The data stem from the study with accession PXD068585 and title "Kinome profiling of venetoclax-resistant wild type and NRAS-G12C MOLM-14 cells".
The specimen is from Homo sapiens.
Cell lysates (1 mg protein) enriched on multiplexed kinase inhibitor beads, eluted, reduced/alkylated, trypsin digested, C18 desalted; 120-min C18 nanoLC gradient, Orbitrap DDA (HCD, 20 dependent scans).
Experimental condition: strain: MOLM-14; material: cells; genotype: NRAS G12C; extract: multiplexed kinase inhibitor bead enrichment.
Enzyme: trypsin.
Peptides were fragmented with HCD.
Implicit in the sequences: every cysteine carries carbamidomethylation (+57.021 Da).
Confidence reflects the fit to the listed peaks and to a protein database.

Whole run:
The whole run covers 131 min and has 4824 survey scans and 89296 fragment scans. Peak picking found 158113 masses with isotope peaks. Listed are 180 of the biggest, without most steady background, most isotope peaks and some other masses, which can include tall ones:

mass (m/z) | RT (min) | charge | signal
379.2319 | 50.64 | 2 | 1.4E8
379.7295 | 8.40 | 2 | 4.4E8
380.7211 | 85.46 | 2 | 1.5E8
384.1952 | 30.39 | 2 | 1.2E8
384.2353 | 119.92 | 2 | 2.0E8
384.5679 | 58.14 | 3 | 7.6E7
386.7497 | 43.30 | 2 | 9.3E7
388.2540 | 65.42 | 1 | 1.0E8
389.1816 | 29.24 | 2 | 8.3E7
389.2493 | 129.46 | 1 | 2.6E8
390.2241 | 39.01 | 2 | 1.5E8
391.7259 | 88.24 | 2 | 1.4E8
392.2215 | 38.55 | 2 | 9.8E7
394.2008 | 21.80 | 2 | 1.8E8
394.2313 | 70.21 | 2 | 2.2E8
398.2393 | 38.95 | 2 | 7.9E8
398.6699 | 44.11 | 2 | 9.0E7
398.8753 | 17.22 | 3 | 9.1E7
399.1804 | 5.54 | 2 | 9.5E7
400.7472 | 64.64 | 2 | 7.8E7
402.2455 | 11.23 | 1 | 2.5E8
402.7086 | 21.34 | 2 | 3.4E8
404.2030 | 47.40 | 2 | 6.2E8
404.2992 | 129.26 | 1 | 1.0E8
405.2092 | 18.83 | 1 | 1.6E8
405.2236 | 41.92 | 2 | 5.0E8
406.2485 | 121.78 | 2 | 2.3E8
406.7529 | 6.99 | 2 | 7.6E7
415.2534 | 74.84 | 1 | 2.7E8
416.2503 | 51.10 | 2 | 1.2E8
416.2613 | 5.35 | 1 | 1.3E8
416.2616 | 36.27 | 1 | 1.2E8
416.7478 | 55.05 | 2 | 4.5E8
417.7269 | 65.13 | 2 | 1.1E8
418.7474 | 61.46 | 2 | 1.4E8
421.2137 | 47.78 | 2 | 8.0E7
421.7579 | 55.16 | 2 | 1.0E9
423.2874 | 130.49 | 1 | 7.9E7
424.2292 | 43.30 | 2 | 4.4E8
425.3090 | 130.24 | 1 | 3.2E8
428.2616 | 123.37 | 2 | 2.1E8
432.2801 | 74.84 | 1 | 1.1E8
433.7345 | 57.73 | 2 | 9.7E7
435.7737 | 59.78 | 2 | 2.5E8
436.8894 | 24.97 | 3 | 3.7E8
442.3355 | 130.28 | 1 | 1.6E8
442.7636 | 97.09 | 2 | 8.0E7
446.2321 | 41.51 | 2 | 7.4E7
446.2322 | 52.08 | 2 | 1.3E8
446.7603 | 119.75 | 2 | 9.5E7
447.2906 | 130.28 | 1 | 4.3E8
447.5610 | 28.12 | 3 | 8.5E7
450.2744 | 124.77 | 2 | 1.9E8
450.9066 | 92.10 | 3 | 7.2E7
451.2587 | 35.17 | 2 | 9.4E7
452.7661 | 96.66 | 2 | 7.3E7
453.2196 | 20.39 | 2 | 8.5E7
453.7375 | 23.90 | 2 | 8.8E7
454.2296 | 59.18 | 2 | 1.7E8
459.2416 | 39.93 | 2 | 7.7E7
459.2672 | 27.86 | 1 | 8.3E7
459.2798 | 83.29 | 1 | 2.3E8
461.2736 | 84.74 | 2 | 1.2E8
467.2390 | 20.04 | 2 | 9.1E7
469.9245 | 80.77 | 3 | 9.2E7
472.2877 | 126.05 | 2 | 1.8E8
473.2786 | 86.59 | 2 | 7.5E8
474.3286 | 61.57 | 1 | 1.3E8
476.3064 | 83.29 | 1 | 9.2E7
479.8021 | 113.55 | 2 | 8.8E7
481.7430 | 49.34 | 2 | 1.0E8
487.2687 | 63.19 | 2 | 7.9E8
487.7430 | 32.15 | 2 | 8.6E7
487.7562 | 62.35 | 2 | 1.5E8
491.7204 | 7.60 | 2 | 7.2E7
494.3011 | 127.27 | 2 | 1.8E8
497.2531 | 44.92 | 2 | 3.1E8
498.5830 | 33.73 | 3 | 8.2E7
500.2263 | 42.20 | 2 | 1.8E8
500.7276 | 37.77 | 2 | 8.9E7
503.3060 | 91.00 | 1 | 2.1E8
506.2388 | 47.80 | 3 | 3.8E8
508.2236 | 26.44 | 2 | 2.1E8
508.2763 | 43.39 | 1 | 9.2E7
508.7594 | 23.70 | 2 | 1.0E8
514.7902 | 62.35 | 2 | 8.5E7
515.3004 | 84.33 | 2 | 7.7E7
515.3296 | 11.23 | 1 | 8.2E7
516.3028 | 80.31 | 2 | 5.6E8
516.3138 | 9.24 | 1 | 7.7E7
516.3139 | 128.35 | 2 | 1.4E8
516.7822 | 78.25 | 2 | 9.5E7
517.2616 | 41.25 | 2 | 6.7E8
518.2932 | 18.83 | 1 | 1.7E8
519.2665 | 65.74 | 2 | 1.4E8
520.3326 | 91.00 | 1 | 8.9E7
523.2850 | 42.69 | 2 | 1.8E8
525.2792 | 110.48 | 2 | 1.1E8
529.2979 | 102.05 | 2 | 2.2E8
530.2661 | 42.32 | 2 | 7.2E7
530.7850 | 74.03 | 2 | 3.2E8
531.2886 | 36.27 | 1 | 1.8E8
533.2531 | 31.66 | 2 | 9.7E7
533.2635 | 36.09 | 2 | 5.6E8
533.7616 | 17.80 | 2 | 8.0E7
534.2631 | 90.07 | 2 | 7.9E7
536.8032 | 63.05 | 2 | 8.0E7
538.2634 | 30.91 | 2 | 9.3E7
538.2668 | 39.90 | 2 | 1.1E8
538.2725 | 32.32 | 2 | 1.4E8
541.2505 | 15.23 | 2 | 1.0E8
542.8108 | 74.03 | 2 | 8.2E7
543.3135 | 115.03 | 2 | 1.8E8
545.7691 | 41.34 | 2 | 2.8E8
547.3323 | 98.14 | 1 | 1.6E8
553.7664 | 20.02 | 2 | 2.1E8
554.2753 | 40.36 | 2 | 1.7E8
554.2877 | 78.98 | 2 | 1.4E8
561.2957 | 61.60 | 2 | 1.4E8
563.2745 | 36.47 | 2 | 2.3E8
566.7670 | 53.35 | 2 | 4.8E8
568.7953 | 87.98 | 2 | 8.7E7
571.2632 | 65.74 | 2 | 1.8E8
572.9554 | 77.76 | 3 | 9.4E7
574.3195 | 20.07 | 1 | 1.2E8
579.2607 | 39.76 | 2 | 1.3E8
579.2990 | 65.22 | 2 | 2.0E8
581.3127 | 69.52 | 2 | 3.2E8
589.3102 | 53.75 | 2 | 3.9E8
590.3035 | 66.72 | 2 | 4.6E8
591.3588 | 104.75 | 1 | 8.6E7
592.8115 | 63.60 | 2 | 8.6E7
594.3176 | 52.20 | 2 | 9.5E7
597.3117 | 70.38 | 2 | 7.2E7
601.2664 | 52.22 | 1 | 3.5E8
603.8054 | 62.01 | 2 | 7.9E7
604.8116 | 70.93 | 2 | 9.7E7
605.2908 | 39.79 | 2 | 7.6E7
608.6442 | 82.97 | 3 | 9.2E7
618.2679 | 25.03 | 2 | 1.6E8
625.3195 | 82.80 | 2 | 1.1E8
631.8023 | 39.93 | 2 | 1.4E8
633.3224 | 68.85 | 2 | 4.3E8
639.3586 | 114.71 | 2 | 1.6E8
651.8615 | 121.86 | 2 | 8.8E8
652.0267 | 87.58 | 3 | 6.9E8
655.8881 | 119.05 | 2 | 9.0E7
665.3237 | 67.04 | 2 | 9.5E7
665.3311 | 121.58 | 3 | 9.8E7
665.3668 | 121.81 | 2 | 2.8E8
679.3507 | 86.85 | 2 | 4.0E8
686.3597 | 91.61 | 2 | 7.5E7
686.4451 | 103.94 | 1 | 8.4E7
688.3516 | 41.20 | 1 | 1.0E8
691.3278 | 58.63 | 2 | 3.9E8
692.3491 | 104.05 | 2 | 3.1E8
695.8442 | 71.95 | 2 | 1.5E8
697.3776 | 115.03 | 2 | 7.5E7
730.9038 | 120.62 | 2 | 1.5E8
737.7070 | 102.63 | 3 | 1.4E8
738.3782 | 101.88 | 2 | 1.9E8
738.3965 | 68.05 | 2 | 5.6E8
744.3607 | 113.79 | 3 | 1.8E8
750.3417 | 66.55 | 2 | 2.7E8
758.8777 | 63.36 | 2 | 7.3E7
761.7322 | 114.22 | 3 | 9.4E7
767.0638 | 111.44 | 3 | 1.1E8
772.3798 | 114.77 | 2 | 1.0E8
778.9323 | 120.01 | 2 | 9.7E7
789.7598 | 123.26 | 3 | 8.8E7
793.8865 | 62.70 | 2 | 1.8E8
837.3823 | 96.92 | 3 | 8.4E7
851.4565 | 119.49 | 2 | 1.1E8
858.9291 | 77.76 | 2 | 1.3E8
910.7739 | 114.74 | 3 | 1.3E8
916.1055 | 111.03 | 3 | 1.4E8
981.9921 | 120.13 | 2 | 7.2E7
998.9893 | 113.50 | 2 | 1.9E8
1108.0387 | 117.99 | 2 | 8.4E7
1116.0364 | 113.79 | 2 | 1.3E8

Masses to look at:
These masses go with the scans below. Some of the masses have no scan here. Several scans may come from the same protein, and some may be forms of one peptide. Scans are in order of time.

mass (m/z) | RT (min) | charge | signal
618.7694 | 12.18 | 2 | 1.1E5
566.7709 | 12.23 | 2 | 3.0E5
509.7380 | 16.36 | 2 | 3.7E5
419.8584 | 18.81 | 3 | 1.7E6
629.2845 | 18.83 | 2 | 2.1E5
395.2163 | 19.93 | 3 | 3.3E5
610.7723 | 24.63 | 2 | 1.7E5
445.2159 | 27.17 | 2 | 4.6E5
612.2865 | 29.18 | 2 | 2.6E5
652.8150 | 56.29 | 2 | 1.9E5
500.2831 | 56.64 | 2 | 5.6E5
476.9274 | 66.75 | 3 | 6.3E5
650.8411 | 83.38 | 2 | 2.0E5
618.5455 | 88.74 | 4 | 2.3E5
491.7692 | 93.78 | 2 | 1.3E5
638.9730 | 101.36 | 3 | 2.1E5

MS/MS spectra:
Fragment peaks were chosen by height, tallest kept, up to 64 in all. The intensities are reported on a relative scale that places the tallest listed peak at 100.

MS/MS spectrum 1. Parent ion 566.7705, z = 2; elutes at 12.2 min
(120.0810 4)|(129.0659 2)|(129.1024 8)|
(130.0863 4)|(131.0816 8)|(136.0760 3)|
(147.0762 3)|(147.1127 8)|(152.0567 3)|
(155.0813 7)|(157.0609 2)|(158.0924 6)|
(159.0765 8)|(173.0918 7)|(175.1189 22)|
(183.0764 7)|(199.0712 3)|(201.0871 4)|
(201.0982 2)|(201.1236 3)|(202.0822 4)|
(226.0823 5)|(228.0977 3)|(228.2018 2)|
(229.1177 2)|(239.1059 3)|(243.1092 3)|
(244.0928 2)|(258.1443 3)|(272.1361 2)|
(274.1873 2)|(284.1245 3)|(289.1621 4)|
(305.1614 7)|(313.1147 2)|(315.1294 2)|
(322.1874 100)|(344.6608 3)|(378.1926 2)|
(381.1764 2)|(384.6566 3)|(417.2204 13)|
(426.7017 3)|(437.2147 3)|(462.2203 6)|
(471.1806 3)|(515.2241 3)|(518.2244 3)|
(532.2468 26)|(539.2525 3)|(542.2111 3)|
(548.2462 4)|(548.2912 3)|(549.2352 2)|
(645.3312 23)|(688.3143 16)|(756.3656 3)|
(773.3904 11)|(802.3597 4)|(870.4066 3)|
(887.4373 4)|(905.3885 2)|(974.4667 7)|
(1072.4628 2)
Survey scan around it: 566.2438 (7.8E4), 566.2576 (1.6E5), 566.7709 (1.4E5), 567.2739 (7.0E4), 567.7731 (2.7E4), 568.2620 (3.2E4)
Candidates, best first:
  ASSNQIDQNR | 99%
Explained peaks: 131.0816 (a2), 158.0924 (y1-NH3), 159.0765 (b2), 175.1189 (y1), 228.0977 (b3-H2O), 272.1361 (y2-NH3), 289.1621 (y2), 378.1926 (y6-H2O(2+)), 417.2204 (y3), 471.1806 (b5-NH3), 515.2241 (y4-NH3), 532.2468 (y4), 645.3312 (y5), 756.3656 (y6-NH3), 773.3904 (y6), 870.4066 (y7-NH3), 887.4373 (y7), 974.4667 (y8)

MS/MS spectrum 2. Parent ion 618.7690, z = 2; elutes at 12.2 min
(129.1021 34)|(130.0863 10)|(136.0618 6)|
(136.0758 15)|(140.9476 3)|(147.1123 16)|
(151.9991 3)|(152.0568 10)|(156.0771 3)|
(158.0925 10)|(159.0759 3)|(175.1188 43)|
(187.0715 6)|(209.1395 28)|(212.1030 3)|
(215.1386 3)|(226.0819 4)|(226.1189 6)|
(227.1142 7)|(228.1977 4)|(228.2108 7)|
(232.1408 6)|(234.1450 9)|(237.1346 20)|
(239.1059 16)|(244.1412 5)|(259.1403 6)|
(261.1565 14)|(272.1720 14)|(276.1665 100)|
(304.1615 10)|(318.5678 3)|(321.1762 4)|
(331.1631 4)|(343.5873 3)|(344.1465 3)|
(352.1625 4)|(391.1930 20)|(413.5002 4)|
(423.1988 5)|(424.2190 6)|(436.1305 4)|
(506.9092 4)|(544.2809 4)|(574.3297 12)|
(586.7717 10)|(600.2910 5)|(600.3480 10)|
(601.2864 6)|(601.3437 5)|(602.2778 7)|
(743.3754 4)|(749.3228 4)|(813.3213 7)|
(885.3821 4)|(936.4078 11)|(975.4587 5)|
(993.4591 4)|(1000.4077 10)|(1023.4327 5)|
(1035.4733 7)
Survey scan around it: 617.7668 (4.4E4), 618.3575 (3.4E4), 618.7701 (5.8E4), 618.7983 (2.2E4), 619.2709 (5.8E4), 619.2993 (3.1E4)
Candidates, best first:
  HVDAM(ox)NEYNK | 99%
Explained peaks: 129.1021 (y1-H2O), 130.0863 (y1-NH3), 136.0758 (imm(Y)), 147.1123 (y1), 209.1395 (a2), 237.1346 (b2), 261.1565 (y2), 352.1625 (b3), 423.1988 (b4), 424.2190 (y3), 586.7717 (parent-CH4SO(2+)), 749.3228 (b7-CH4SO), 813.3213 (b7), 885.3821 (y7), 936.4078 (y8-CH4SO), 1000.4077 (y8), 1035.4733 (y9-CH4SO)

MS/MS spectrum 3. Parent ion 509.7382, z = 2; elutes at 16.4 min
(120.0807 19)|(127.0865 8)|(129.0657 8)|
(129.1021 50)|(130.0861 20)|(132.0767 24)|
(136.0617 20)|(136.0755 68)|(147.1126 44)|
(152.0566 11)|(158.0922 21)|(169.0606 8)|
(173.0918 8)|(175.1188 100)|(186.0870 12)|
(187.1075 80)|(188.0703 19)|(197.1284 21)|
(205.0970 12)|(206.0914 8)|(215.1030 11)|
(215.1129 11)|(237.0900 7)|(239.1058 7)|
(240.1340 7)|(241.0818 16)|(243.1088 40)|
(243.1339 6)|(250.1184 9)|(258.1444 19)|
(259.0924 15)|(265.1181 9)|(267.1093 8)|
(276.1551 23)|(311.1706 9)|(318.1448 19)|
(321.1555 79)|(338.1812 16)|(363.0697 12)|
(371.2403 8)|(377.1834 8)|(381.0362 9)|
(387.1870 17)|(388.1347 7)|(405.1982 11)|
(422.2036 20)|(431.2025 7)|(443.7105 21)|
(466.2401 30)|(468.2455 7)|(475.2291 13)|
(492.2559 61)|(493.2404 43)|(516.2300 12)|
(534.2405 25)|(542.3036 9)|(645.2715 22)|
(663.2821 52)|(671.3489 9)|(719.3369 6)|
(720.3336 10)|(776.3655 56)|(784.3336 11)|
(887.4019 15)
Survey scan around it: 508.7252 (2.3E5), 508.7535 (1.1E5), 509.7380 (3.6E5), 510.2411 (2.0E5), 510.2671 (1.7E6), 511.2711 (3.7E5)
Candidates, best first:
  GGQLEEEEK | 99%
Explained peaks: 129.1021 (y1-H2O), 130.0861 (y1-NH3), 147.1126 (y1), 215.1129 (a3), 243.1088 (b3), 258.1444 (y2-H2O), 276.1551 (y2), 338.1812 (b4-H2O), 387.1870 (y3-H2O), 388.1347 (int EEE), 405.1982 (y3), 443.7105 (y7-H2O(2+)), 516.2300 (y4-H2O), 534.2405 (y4), 645.2715 (y5-H2O), 663.2821 (y5), 776.3655 (y6), 887.4019 (y7-NH3)

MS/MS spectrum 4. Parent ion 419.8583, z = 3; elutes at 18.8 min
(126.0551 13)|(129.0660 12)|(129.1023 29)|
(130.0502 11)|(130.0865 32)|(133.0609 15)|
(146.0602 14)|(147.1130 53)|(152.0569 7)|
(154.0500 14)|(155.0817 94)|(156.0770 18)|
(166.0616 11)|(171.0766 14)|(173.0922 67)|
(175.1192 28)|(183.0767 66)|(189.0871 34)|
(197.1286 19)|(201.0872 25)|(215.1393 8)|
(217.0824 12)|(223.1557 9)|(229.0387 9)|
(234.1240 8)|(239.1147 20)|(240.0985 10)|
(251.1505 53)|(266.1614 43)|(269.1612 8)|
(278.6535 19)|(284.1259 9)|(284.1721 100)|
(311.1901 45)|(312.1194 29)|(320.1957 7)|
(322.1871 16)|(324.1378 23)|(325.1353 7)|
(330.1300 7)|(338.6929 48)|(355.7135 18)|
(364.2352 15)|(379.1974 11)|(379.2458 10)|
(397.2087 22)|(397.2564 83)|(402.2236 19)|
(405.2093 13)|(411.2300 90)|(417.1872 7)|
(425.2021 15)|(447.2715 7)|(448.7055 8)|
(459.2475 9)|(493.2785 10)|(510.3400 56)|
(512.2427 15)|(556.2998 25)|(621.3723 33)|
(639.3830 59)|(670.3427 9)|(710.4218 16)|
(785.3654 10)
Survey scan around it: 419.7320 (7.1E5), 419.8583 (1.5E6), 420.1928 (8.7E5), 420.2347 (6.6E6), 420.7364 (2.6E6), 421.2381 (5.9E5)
Candidates, best first:
  SEQQDNPHFR | 90%
Explained peaks: 175.1192 (y1), 189.0871 (a2), 217.0824 (b2), 278.6535 (y4(2+)), 322.1871 (y2), 448.7055 (y7-NH3(2+)), 459.2475 (y3), 512.2427 (y8-H2O(2+)), 556.2998 (y4), 670.3427 (y5), 785.3654 (y6)

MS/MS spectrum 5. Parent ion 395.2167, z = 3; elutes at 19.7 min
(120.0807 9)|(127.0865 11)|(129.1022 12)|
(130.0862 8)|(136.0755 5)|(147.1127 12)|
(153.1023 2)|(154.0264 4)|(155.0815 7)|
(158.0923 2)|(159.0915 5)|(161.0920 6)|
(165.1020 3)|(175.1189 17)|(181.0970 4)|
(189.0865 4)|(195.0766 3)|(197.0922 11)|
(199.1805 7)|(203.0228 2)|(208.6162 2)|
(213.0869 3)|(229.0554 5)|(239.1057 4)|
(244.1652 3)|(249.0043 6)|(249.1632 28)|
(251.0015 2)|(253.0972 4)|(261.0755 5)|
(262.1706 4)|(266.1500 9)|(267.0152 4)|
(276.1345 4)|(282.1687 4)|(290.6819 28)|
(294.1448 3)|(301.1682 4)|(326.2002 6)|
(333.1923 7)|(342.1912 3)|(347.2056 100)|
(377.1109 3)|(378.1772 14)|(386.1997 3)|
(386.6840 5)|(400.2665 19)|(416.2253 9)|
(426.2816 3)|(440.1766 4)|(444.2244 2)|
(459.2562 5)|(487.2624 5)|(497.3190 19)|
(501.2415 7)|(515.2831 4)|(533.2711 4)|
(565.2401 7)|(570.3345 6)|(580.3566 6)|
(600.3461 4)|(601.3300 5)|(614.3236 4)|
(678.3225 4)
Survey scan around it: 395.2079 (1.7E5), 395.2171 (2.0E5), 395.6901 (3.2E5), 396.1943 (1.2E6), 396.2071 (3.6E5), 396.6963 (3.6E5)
Candidates, best first:
  GPPPQHPLQGR | 80%
  another sequence or form | 20%
Explained peaks: 127.0865 (a2), 155.0815 (b2), 158.0923 (y1-NH3), 175.1189 (y1), 342.1912 (y3-H2O), 515.2831 (y9(2+)), 570.3345 (y5)

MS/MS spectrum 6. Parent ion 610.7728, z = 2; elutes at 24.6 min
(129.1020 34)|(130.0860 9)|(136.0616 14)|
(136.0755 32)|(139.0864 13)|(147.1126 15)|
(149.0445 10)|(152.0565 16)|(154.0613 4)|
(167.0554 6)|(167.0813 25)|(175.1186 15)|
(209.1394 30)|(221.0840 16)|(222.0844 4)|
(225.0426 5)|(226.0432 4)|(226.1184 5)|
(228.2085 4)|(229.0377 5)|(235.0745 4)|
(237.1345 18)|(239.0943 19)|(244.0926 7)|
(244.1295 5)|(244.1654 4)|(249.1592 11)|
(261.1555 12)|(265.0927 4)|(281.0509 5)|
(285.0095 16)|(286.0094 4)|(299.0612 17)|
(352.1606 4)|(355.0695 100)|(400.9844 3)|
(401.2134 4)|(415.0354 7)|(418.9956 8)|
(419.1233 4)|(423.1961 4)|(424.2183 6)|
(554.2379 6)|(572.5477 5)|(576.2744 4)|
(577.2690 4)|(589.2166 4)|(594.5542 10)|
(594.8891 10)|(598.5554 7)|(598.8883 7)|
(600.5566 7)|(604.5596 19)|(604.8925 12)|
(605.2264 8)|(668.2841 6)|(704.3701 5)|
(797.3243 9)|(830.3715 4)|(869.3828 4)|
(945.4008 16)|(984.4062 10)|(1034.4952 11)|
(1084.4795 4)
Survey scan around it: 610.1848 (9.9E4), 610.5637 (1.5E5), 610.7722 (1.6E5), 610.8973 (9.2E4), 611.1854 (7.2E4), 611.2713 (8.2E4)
Compared with scan 2, the neutral mass is about 15.99 Da lighter. Shared peaks include scan 2's b2, b3, b4, y1, y2 and y3. Shifted by that mass: that scan's b7 to 797.3243, y7 to 869.3828, y8 to 984.4062.
Candidates, best first:
  HVDAMNEYNK | 99%
Explained peaks: 129.1020 (y1-H2O), 130.0860 (y1-NH3), 136.0755 (imm(Y)), 147.1126 (y1), 209.1394 (a2), 237.1345 (b2), 244.1295 (y2-NH3), 261.1555 (y2), 352.1606 (b3), 423.1961 (b4), 424.2183 (y3), 554.2379 (b5), 668.2841 (b6), 797.3243 (b7), 869.3828 (y7), 984.4062 (y8)

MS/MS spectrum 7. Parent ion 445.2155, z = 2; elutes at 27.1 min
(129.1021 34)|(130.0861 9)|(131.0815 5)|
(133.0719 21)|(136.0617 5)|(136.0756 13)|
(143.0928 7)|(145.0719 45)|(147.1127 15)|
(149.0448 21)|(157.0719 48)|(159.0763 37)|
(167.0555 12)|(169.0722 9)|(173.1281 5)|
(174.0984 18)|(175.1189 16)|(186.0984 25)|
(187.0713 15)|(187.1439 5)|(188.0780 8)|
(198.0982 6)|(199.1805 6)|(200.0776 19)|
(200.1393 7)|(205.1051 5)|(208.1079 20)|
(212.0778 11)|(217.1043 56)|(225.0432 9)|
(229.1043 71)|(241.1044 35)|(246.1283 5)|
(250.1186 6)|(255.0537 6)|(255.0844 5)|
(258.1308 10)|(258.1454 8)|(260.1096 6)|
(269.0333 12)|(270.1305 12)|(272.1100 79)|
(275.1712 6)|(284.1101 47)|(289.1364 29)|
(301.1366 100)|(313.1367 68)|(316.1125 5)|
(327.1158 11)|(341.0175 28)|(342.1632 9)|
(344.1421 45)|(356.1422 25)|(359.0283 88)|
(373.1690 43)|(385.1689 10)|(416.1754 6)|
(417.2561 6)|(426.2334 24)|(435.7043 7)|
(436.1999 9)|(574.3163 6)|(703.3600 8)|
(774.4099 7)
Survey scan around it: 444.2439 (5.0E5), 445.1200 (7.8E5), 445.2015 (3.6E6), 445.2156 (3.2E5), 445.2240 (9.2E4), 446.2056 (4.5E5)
Candidates, best first:
  DAEDALQK | 90%
Explained peaks: 129.1021 (y1-H2O), 130.0861 (y1-NH3), 147.1127 (y1), 159.0763 (a2), 187.0713 (b2), 258.1454 (y2-NH3), 275.1712 (y2), 316.1125 (b3), 574.3163 (y5), 703.3600 (y6)

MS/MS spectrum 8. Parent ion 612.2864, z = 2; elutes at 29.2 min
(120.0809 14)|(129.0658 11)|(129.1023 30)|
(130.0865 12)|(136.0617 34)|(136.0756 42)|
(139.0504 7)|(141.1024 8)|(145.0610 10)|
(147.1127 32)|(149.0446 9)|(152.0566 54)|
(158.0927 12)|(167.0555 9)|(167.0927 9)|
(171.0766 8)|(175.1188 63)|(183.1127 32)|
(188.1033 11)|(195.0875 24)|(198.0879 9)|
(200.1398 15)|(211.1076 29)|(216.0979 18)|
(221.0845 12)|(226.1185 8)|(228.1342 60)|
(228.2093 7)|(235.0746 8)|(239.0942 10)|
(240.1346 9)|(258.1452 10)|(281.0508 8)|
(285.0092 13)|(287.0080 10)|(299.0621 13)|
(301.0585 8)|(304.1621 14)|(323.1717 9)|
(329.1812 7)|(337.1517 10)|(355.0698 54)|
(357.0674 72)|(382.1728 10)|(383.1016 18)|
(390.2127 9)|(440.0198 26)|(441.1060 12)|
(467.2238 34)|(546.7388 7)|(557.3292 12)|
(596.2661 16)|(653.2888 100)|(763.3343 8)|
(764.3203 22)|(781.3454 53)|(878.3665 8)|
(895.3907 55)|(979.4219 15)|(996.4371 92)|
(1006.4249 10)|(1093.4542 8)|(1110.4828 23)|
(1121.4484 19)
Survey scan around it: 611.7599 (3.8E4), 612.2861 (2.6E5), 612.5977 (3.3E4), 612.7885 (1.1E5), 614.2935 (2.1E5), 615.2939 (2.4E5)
Candidates, best first:
  LNTNQGEYER | 99%
Explained peaks: 136.0756 (imm(Y)), 158.0927 (y1-NH3), 175.1188 (y1), 188.1033 (int NT-CO), 198.0879 (int NT-H2O), 200.1398 (a2), 211.1076 (b2-NH3), 216.0979 (int NT), 228.1342 (b2), 304.1621 (y2), 329.1812 (b3), 382.1728 (y6-H2O(2+)), 467.2238 (y3), 546.7388 (y9-H2O(2+)), 596.2661 (y4), 653.2888 (y5), 763.3343 (y6-H2O), 764.3203 (y6-NH3), 781.3454 (y6), 878.3665 (y7-NH3), 895.3907 (y7), 979.4219 (y8-NH3), 996.4371 (y8), 1093.4542 (y9-NH3), 1110.4828 (y9)

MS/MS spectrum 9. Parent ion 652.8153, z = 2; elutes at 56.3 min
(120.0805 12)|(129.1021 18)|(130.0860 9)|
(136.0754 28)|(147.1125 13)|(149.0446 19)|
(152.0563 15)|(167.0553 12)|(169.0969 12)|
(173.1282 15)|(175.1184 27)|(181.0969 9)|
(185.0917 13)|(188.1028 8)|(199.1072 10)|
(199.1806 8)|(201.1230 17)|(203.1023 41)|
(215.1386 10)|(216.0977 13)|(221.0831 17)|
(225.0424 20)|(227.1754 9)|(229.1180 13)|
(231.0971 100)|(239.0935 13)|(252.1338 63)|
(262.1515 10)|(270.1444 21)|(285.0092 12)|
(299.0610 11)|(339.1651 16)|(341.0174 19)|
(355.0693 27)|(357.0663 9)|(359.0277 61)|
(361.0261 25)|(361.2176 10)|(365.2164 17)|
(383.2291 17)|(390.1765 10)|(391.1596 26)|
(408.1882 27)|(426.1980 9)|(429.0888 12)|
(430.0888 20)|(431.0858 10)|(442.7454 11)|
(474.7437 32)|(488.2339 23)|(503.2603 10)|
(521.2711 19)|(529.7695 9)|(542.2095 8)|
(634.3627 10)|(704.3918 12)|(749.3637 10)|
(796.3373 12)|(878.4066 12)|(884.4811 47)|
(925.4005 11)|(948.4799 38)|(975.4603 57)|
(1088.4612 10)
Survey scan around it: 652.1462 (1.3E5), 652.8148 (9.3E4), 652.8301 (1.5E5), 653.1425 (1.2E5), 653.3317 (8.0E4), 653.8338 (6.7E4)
Candidates, best first:
  TEVPEEDALSSK | 90%
Explained peaks: 129.1021 (y1-H2O), 130.0860 (y1-NH3), 147.1125 (y1), 203.1023 (a2), 231.0971 (b2), 488.2339 (y9(2+)), 542.2095 (int PEEDA), 749.3637 (y7), 878.4066 (y8), 975.4603 (y9)

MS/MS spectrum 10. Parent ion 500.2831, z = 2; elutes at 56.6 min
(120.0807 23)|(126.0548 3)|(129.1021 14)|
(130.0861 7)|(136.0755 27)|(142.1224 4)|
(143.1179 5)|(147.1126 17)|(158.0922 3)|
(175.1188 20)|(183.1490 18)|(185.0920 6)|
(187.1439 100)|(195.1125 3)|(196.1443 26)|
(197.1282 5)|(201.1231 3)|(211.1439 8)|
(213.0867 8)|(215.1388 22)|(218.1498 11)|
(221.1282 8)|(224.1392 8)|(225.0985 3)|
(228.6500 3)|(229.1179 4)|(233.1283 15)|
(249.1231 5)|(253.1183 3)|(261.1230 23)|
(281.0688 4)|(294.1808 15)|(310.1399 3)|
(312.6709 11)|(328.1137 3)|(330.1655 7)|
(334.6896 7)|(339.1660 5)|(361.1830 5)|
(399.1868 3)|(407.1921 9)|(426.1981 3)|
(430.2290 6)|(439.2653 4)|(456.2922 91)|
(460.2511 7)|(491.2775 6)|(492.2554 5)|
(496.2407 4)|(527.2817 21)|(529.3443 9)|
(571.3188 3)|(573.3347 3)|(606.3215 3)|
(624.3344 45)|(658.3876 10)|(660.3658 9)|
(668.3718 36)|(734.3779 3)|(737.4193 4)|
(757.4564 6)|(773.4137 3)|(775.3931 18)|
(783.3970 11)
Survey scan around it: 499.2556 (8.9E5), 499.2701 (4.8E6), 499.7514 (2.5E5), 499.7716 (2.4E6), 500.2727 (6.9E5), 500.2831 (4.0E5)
Candidates, best first:
  QNVEALVAR | 90%
Explained peaks: 158.0922 (y1-NH3), 175.1188 (y1), 225.0985 (b2-H2O), 491.2775 (parent-H2O(2+)), 529.3443 (y5), 658.3876 (y6), 757.4564 (y7)
Apparently also in the isolation window: YPIPPPDAK (2+, m/z 499.27): 147.1126 (y1), 218.1498 (y2), 261.1230 (b2), 430.2290 (y4), 527.2817 (y5), 624.3344 (y6), 737.4193 (y7)

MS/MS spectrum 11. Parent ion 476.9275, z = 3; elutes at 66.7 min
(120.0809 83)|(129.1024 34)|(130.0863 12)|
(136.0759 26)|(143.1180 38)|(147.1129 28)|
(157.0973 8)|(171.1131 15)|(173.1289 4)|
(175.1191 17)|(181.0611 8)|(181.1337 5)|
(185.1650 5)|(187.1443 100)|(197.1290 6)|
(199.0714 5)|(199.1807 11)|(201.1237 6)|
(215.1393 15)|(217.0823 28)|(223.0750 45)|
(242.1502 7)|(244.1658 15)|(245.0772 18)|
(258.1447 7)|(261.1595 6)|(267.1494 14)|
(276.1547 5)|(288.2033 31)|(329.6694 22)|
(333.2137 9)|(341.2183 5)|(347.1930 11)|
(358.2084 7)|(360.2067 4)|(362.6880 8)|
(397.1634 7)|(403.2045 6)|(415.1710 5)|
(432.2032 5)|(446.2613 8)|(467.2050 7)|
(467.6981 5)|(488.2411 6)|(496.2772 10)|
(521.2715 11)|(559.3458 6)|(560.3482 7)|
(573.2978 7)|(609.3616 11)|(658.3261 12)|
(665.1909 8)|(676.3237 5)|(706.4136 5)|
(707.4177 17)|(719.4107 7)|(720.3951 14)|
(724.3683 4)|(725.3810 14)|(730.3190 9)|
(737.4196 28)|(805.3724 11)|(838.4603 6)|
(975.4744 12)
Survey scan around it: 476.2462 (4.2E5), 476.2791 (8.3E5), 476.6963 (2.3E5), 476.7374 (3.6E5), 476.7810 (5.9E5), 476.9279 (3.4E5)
Candidates, best first:
  AVIGIGIEEEDRK | 99%
Explained peaks: 129.1024 (y1-H2O), 130.0863 (y1-NH3), 143.1180 (a2), 147.1129 (y1), 171.1131 (b2), 341.2183 (b4), 488.2411 (y8(2+)), 573.2978 (y10(2+)), 676.3237 (y5), 805.3724 (y6), 975.4744 (y8)
Apparently also in the isolation window: TIQLYSVK (2+, m/z 476.28): 215.1393 (b2), 333.2137 (y3), 496.2772 (y4), 609.3616 (y5), 737.4196 (y6)

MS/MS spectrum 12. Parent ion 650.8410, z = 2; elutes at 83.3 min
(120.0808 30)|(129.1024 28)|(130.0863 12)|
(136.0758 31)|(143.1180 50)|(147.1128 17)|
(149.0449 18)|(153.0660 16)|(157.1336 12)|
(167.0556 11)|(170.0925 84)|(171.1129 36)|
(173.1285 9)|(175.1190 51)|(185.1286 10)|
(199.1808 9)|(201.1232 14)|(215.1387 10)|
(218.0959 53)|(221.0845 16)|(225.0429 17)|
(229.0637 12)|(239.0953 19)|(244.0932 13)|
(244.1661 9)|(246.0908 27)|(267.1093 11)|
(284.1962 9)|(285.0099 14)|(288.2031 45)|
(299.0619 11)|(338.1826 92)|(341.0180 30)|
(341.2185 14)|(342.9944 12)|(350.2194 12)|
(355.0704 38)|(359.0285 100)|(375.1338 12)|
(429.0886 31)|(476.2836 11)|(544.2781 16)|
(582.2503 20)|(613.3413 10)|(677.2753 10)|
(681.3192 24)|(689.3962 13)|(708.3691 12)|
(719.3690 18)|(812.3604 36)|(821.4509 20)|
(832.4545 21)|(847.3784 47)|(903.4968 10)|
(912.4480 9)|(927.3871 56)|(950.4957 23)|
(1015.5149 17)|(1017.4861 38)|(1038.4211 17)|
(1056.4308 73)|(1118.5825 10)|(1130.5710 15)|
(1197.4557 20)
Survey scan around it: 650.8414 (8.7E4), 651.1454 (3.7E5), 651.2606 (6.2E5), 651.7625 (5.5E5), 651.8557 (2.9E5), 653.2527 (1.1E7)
Compared with scan 11, the neutral mass is about 128.09 Da lighter. Recurring here: scan 11's b2 and b4. Moved by the same mass: that scan's y6 to 677.2753 (y5 here), y8 to 847.3784 (y7 here).
Candidates, best first:
  AVIGIGIEEEDR | 99%
Explained peaks: 143.1180 (a2), 171.1129 (b2), 175.1190 (y1), 284.1962 (b3), 341.2185 (b4), 677.2753 (y5), 847.3784 (y7), 1017.4861 (y9), 1130.5710 (y10)
Apparently also in the isolation window: VLHELFGTDIR (2+, m/z 650.36): 288.2031 (y2), 350.2194 (b3), 708.3691 (y6), 821.4509 (y7), 950.4957 (y8)

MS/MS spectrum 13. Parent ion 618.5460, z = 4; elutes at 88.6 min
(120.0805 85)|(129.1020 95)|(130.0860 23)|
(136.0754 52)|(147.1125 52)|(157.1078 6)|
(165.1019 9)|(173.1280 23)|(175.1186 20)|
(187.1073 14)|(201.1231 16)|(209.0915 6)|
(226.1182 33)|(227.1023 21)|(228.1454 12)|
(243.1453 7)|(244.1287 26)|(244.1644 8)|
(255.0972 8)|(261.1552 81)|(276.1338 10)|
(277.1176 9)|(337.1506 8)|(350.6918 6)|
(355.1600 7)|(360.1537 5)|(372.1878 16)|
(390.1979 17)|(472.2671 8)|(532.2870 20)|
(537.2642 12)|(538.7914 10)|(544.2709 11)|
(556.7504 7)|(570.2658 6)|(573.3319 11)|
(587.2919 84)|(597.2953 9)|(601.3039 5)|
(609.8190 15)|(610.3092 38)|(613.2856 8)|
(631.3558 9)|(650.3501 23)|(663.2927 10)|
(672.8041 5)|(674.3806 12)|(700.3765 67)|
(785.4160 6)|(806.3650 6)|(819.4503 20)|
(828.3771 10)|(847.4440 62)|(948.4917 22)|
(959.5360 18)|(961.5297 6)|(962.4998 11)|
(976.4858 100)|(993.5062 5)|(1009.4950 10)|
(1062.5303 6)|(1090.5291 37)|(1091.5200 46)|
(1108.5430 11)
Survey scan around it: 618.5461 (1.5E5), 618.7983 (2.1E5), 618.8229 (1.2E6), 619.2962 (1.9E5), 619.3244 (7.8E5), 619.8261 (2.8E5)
Candidates, best first:
  DVPSHSNHGDPLSYYQTGDIIR | 60%
  another sequence or form | 40%
Explained peaks: 136.0754 (imm(Y)), 157.1078 (y1-H2O), 175.1186 (y1), 187.1073 (a2), 360.1537 (b7-H2O(2+)), 573.3319 (y5), 663.2927 (b13-H2O(2+)), 674.3806 (y6), 785.4160 (y7-NH3), 948.4917 (y8-NH3)
Apparently also in the isolation window: RAPFDLFENK (2+, m/z 618.82): 147.1125 (y1), 228.1454 (b2), 261.1552 (y2), 390.1979 (y3), 472.2671 (b4), 537.2642 (y4), 587.2919 (b5), 650.3501 (y5), 700.3765 (b6), 847.4440 (b7), 976.4858 (b8), 1009.4950 (y8), 1090.5291 (b9)

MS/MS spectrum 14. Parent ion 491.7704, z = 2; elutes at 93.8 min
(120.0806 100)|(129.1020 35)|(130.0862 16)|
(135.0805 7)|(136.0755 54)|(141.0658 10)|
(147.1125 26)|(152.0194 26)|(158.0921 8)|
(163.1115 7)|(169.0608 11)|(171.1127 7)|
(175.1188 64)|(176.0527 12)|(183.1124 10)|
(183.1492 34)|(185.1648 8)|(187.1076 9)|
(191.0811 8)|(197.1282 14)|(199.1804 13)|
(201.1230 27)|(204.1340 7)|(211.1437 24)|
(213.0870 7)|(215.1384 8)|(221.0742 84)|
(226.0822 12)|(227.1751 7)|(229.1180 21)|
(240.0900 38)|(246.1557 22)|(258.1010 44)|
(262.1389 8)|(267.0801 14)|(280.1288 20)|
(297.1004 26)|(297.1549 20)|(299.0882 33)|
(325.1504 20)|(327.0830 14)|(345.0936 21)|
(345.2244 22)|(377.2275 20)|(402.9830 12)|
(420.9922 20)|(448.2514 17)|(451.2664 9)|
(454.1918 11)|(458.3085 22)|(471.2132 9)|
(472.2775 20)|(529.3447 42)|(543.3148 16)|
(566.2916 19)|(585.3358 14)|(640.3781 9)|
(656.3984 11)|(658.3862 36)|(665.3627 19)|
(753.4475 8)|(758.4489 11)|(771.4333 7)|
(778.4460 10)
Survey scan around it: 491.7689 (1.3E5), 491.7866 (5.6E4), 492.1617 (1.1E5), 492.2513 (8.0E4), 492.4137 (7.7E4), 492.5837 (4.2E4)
Relative to scan 10, the neutral mass is about 17.03 Da lighter. Shared peaks include scan 10's y1, y5 and y6.
Candidates, best first:
  (pyro)-QNVEALVAR | 99%
Explained peaks: 158.0921 (y1-NH3), 175.1188 (y1), 226.0822 (b2), 246.1557 (y2), 297.1549 (a3), 325.1504 (b3), 345.2244 (y3), 454.1918 (b4), 458.3085 (y4), 529.3447 (y5), 640.3781 (y6-H2O), 658.3862 (y6)

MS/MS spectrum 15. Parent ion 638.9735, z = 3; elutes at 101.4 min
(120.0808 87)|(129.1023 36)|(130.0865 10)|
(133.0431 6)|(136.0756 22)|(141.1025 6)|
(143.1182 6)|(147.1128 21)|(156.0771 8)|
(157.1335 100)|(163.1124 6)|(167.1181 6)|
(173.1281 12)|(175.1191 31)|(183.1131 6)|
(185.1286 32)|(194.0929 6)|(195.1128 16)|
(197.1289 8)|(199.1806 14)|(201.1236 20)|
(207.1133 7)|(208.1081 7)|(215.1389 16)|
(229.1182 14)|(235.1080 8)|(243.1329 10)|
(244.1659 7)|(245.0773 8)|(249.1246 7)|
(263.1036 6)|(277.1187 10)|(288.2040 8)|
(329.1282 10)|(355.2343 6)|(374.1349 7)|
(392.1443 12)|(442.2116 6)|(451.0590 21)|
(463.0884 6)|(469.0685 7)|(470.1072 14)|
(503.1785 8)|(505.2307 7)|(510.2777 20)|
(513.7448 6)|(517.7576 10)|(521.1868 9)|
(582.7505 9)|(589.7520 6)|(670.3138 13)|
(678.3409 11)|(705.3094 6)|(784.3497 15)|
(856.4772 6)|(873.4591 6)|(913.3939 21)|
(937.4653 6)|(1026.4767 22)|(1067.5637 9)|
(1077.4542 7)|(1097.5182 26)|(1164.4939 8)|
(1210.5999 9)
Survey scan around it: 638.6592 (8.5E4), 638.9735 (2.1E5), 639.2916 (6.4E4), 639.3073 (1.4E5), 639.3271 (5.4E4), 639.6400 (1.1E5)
Candidates, best first:
  AIEDFELALENCPTHR | 99%
Explained peaks: 120.0808 (imm(F)), 133.0431 (imm(C(cam))), 157.1335 (a2), 167.1181 (b2-H2O), 175.1191 (y1), 185.1286 (b2), 207.1133 (y3(2+)), 215.1389 (int IE-CO), 235.1080 (int DF-CO), 243.1329 (int IE), 245.0773 (int ED), 249.1246 (int FE-CO), 263.1036 (int DF), 277.1187 (int FE), 374.1349 (int EDF-H2O), 392.1443 (int EDF), 505.2307 (y8-NH3(2+)), 510.2777 (y4), 513.7448 (y8(2+)), 521.1868 (int EDFE), 670.3138 (y5), 705.3094 (b6), 784.3497 (y6), 913.3939 (y7), 1026.4767 (y8), 1097.5182 (y9), 1210.5999 (y10)

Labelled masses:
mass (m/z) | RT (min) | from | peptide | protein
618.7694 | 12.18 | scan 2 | HVDAM(ox)NEYNK | TTC14
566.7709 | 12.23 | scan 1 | ASSNQIDQNR | TTC14
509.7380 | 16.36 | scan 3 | GGQLEEEEK | TTC14
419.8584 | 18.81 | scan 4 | SEQQDNPHFR | TTC14
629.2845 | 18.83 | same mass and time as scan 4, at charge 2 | SEQQDNPHFR | TTC14
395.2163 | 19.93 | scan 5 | GPPPQHPLQGR (uncertain) | TTC14, if the peptide is right
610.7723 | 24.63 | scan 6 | HVDAMNEYNK | TTC14
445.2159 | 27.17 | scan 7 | DAEDALQK | TTC14
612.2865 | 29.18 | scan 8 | LNTNQGEYER | TTC14
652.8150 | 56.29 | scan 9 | TEVPEEDALSSK | TTC14
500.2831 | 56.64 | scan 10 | QNVEALVAR | TTC14
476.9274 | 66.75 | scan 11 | AVIGIGIEEEDRK | PRPF6
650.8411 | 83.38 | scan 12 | AVIGIGIEEEDR | PRPF6
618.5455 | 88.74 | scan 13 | DVPSHSNHGDPLSYYQTGDIIR (uncertain) | TTC14, if the peptide is right
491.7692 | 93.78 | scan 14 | (pyro)-QNVEALVAR | TTC14
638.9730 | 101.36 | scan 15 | AIEDFELALENCPTHR | TTC14

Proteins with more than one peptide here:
- Scans 1, 2, 3, 4, 6, 7, 8, 9, 10, 14 and 15: 9 peptides of Tetratricopeptide repeat protein 14 (TTC14, Q96N46). These scans cover residues 23-32, 323-332, 339-347, 360-375, 389-397, 417-424, 523-532, 705-714 and 724-735 of its 770 residues. Scans 5 and 13 may belong here too.
- Scans 11 and 12: 2 peptides of Pre-mRNA-processing factor 6 (PRPF6, O94906). These scans cover residues 528-540 of its 941 residues.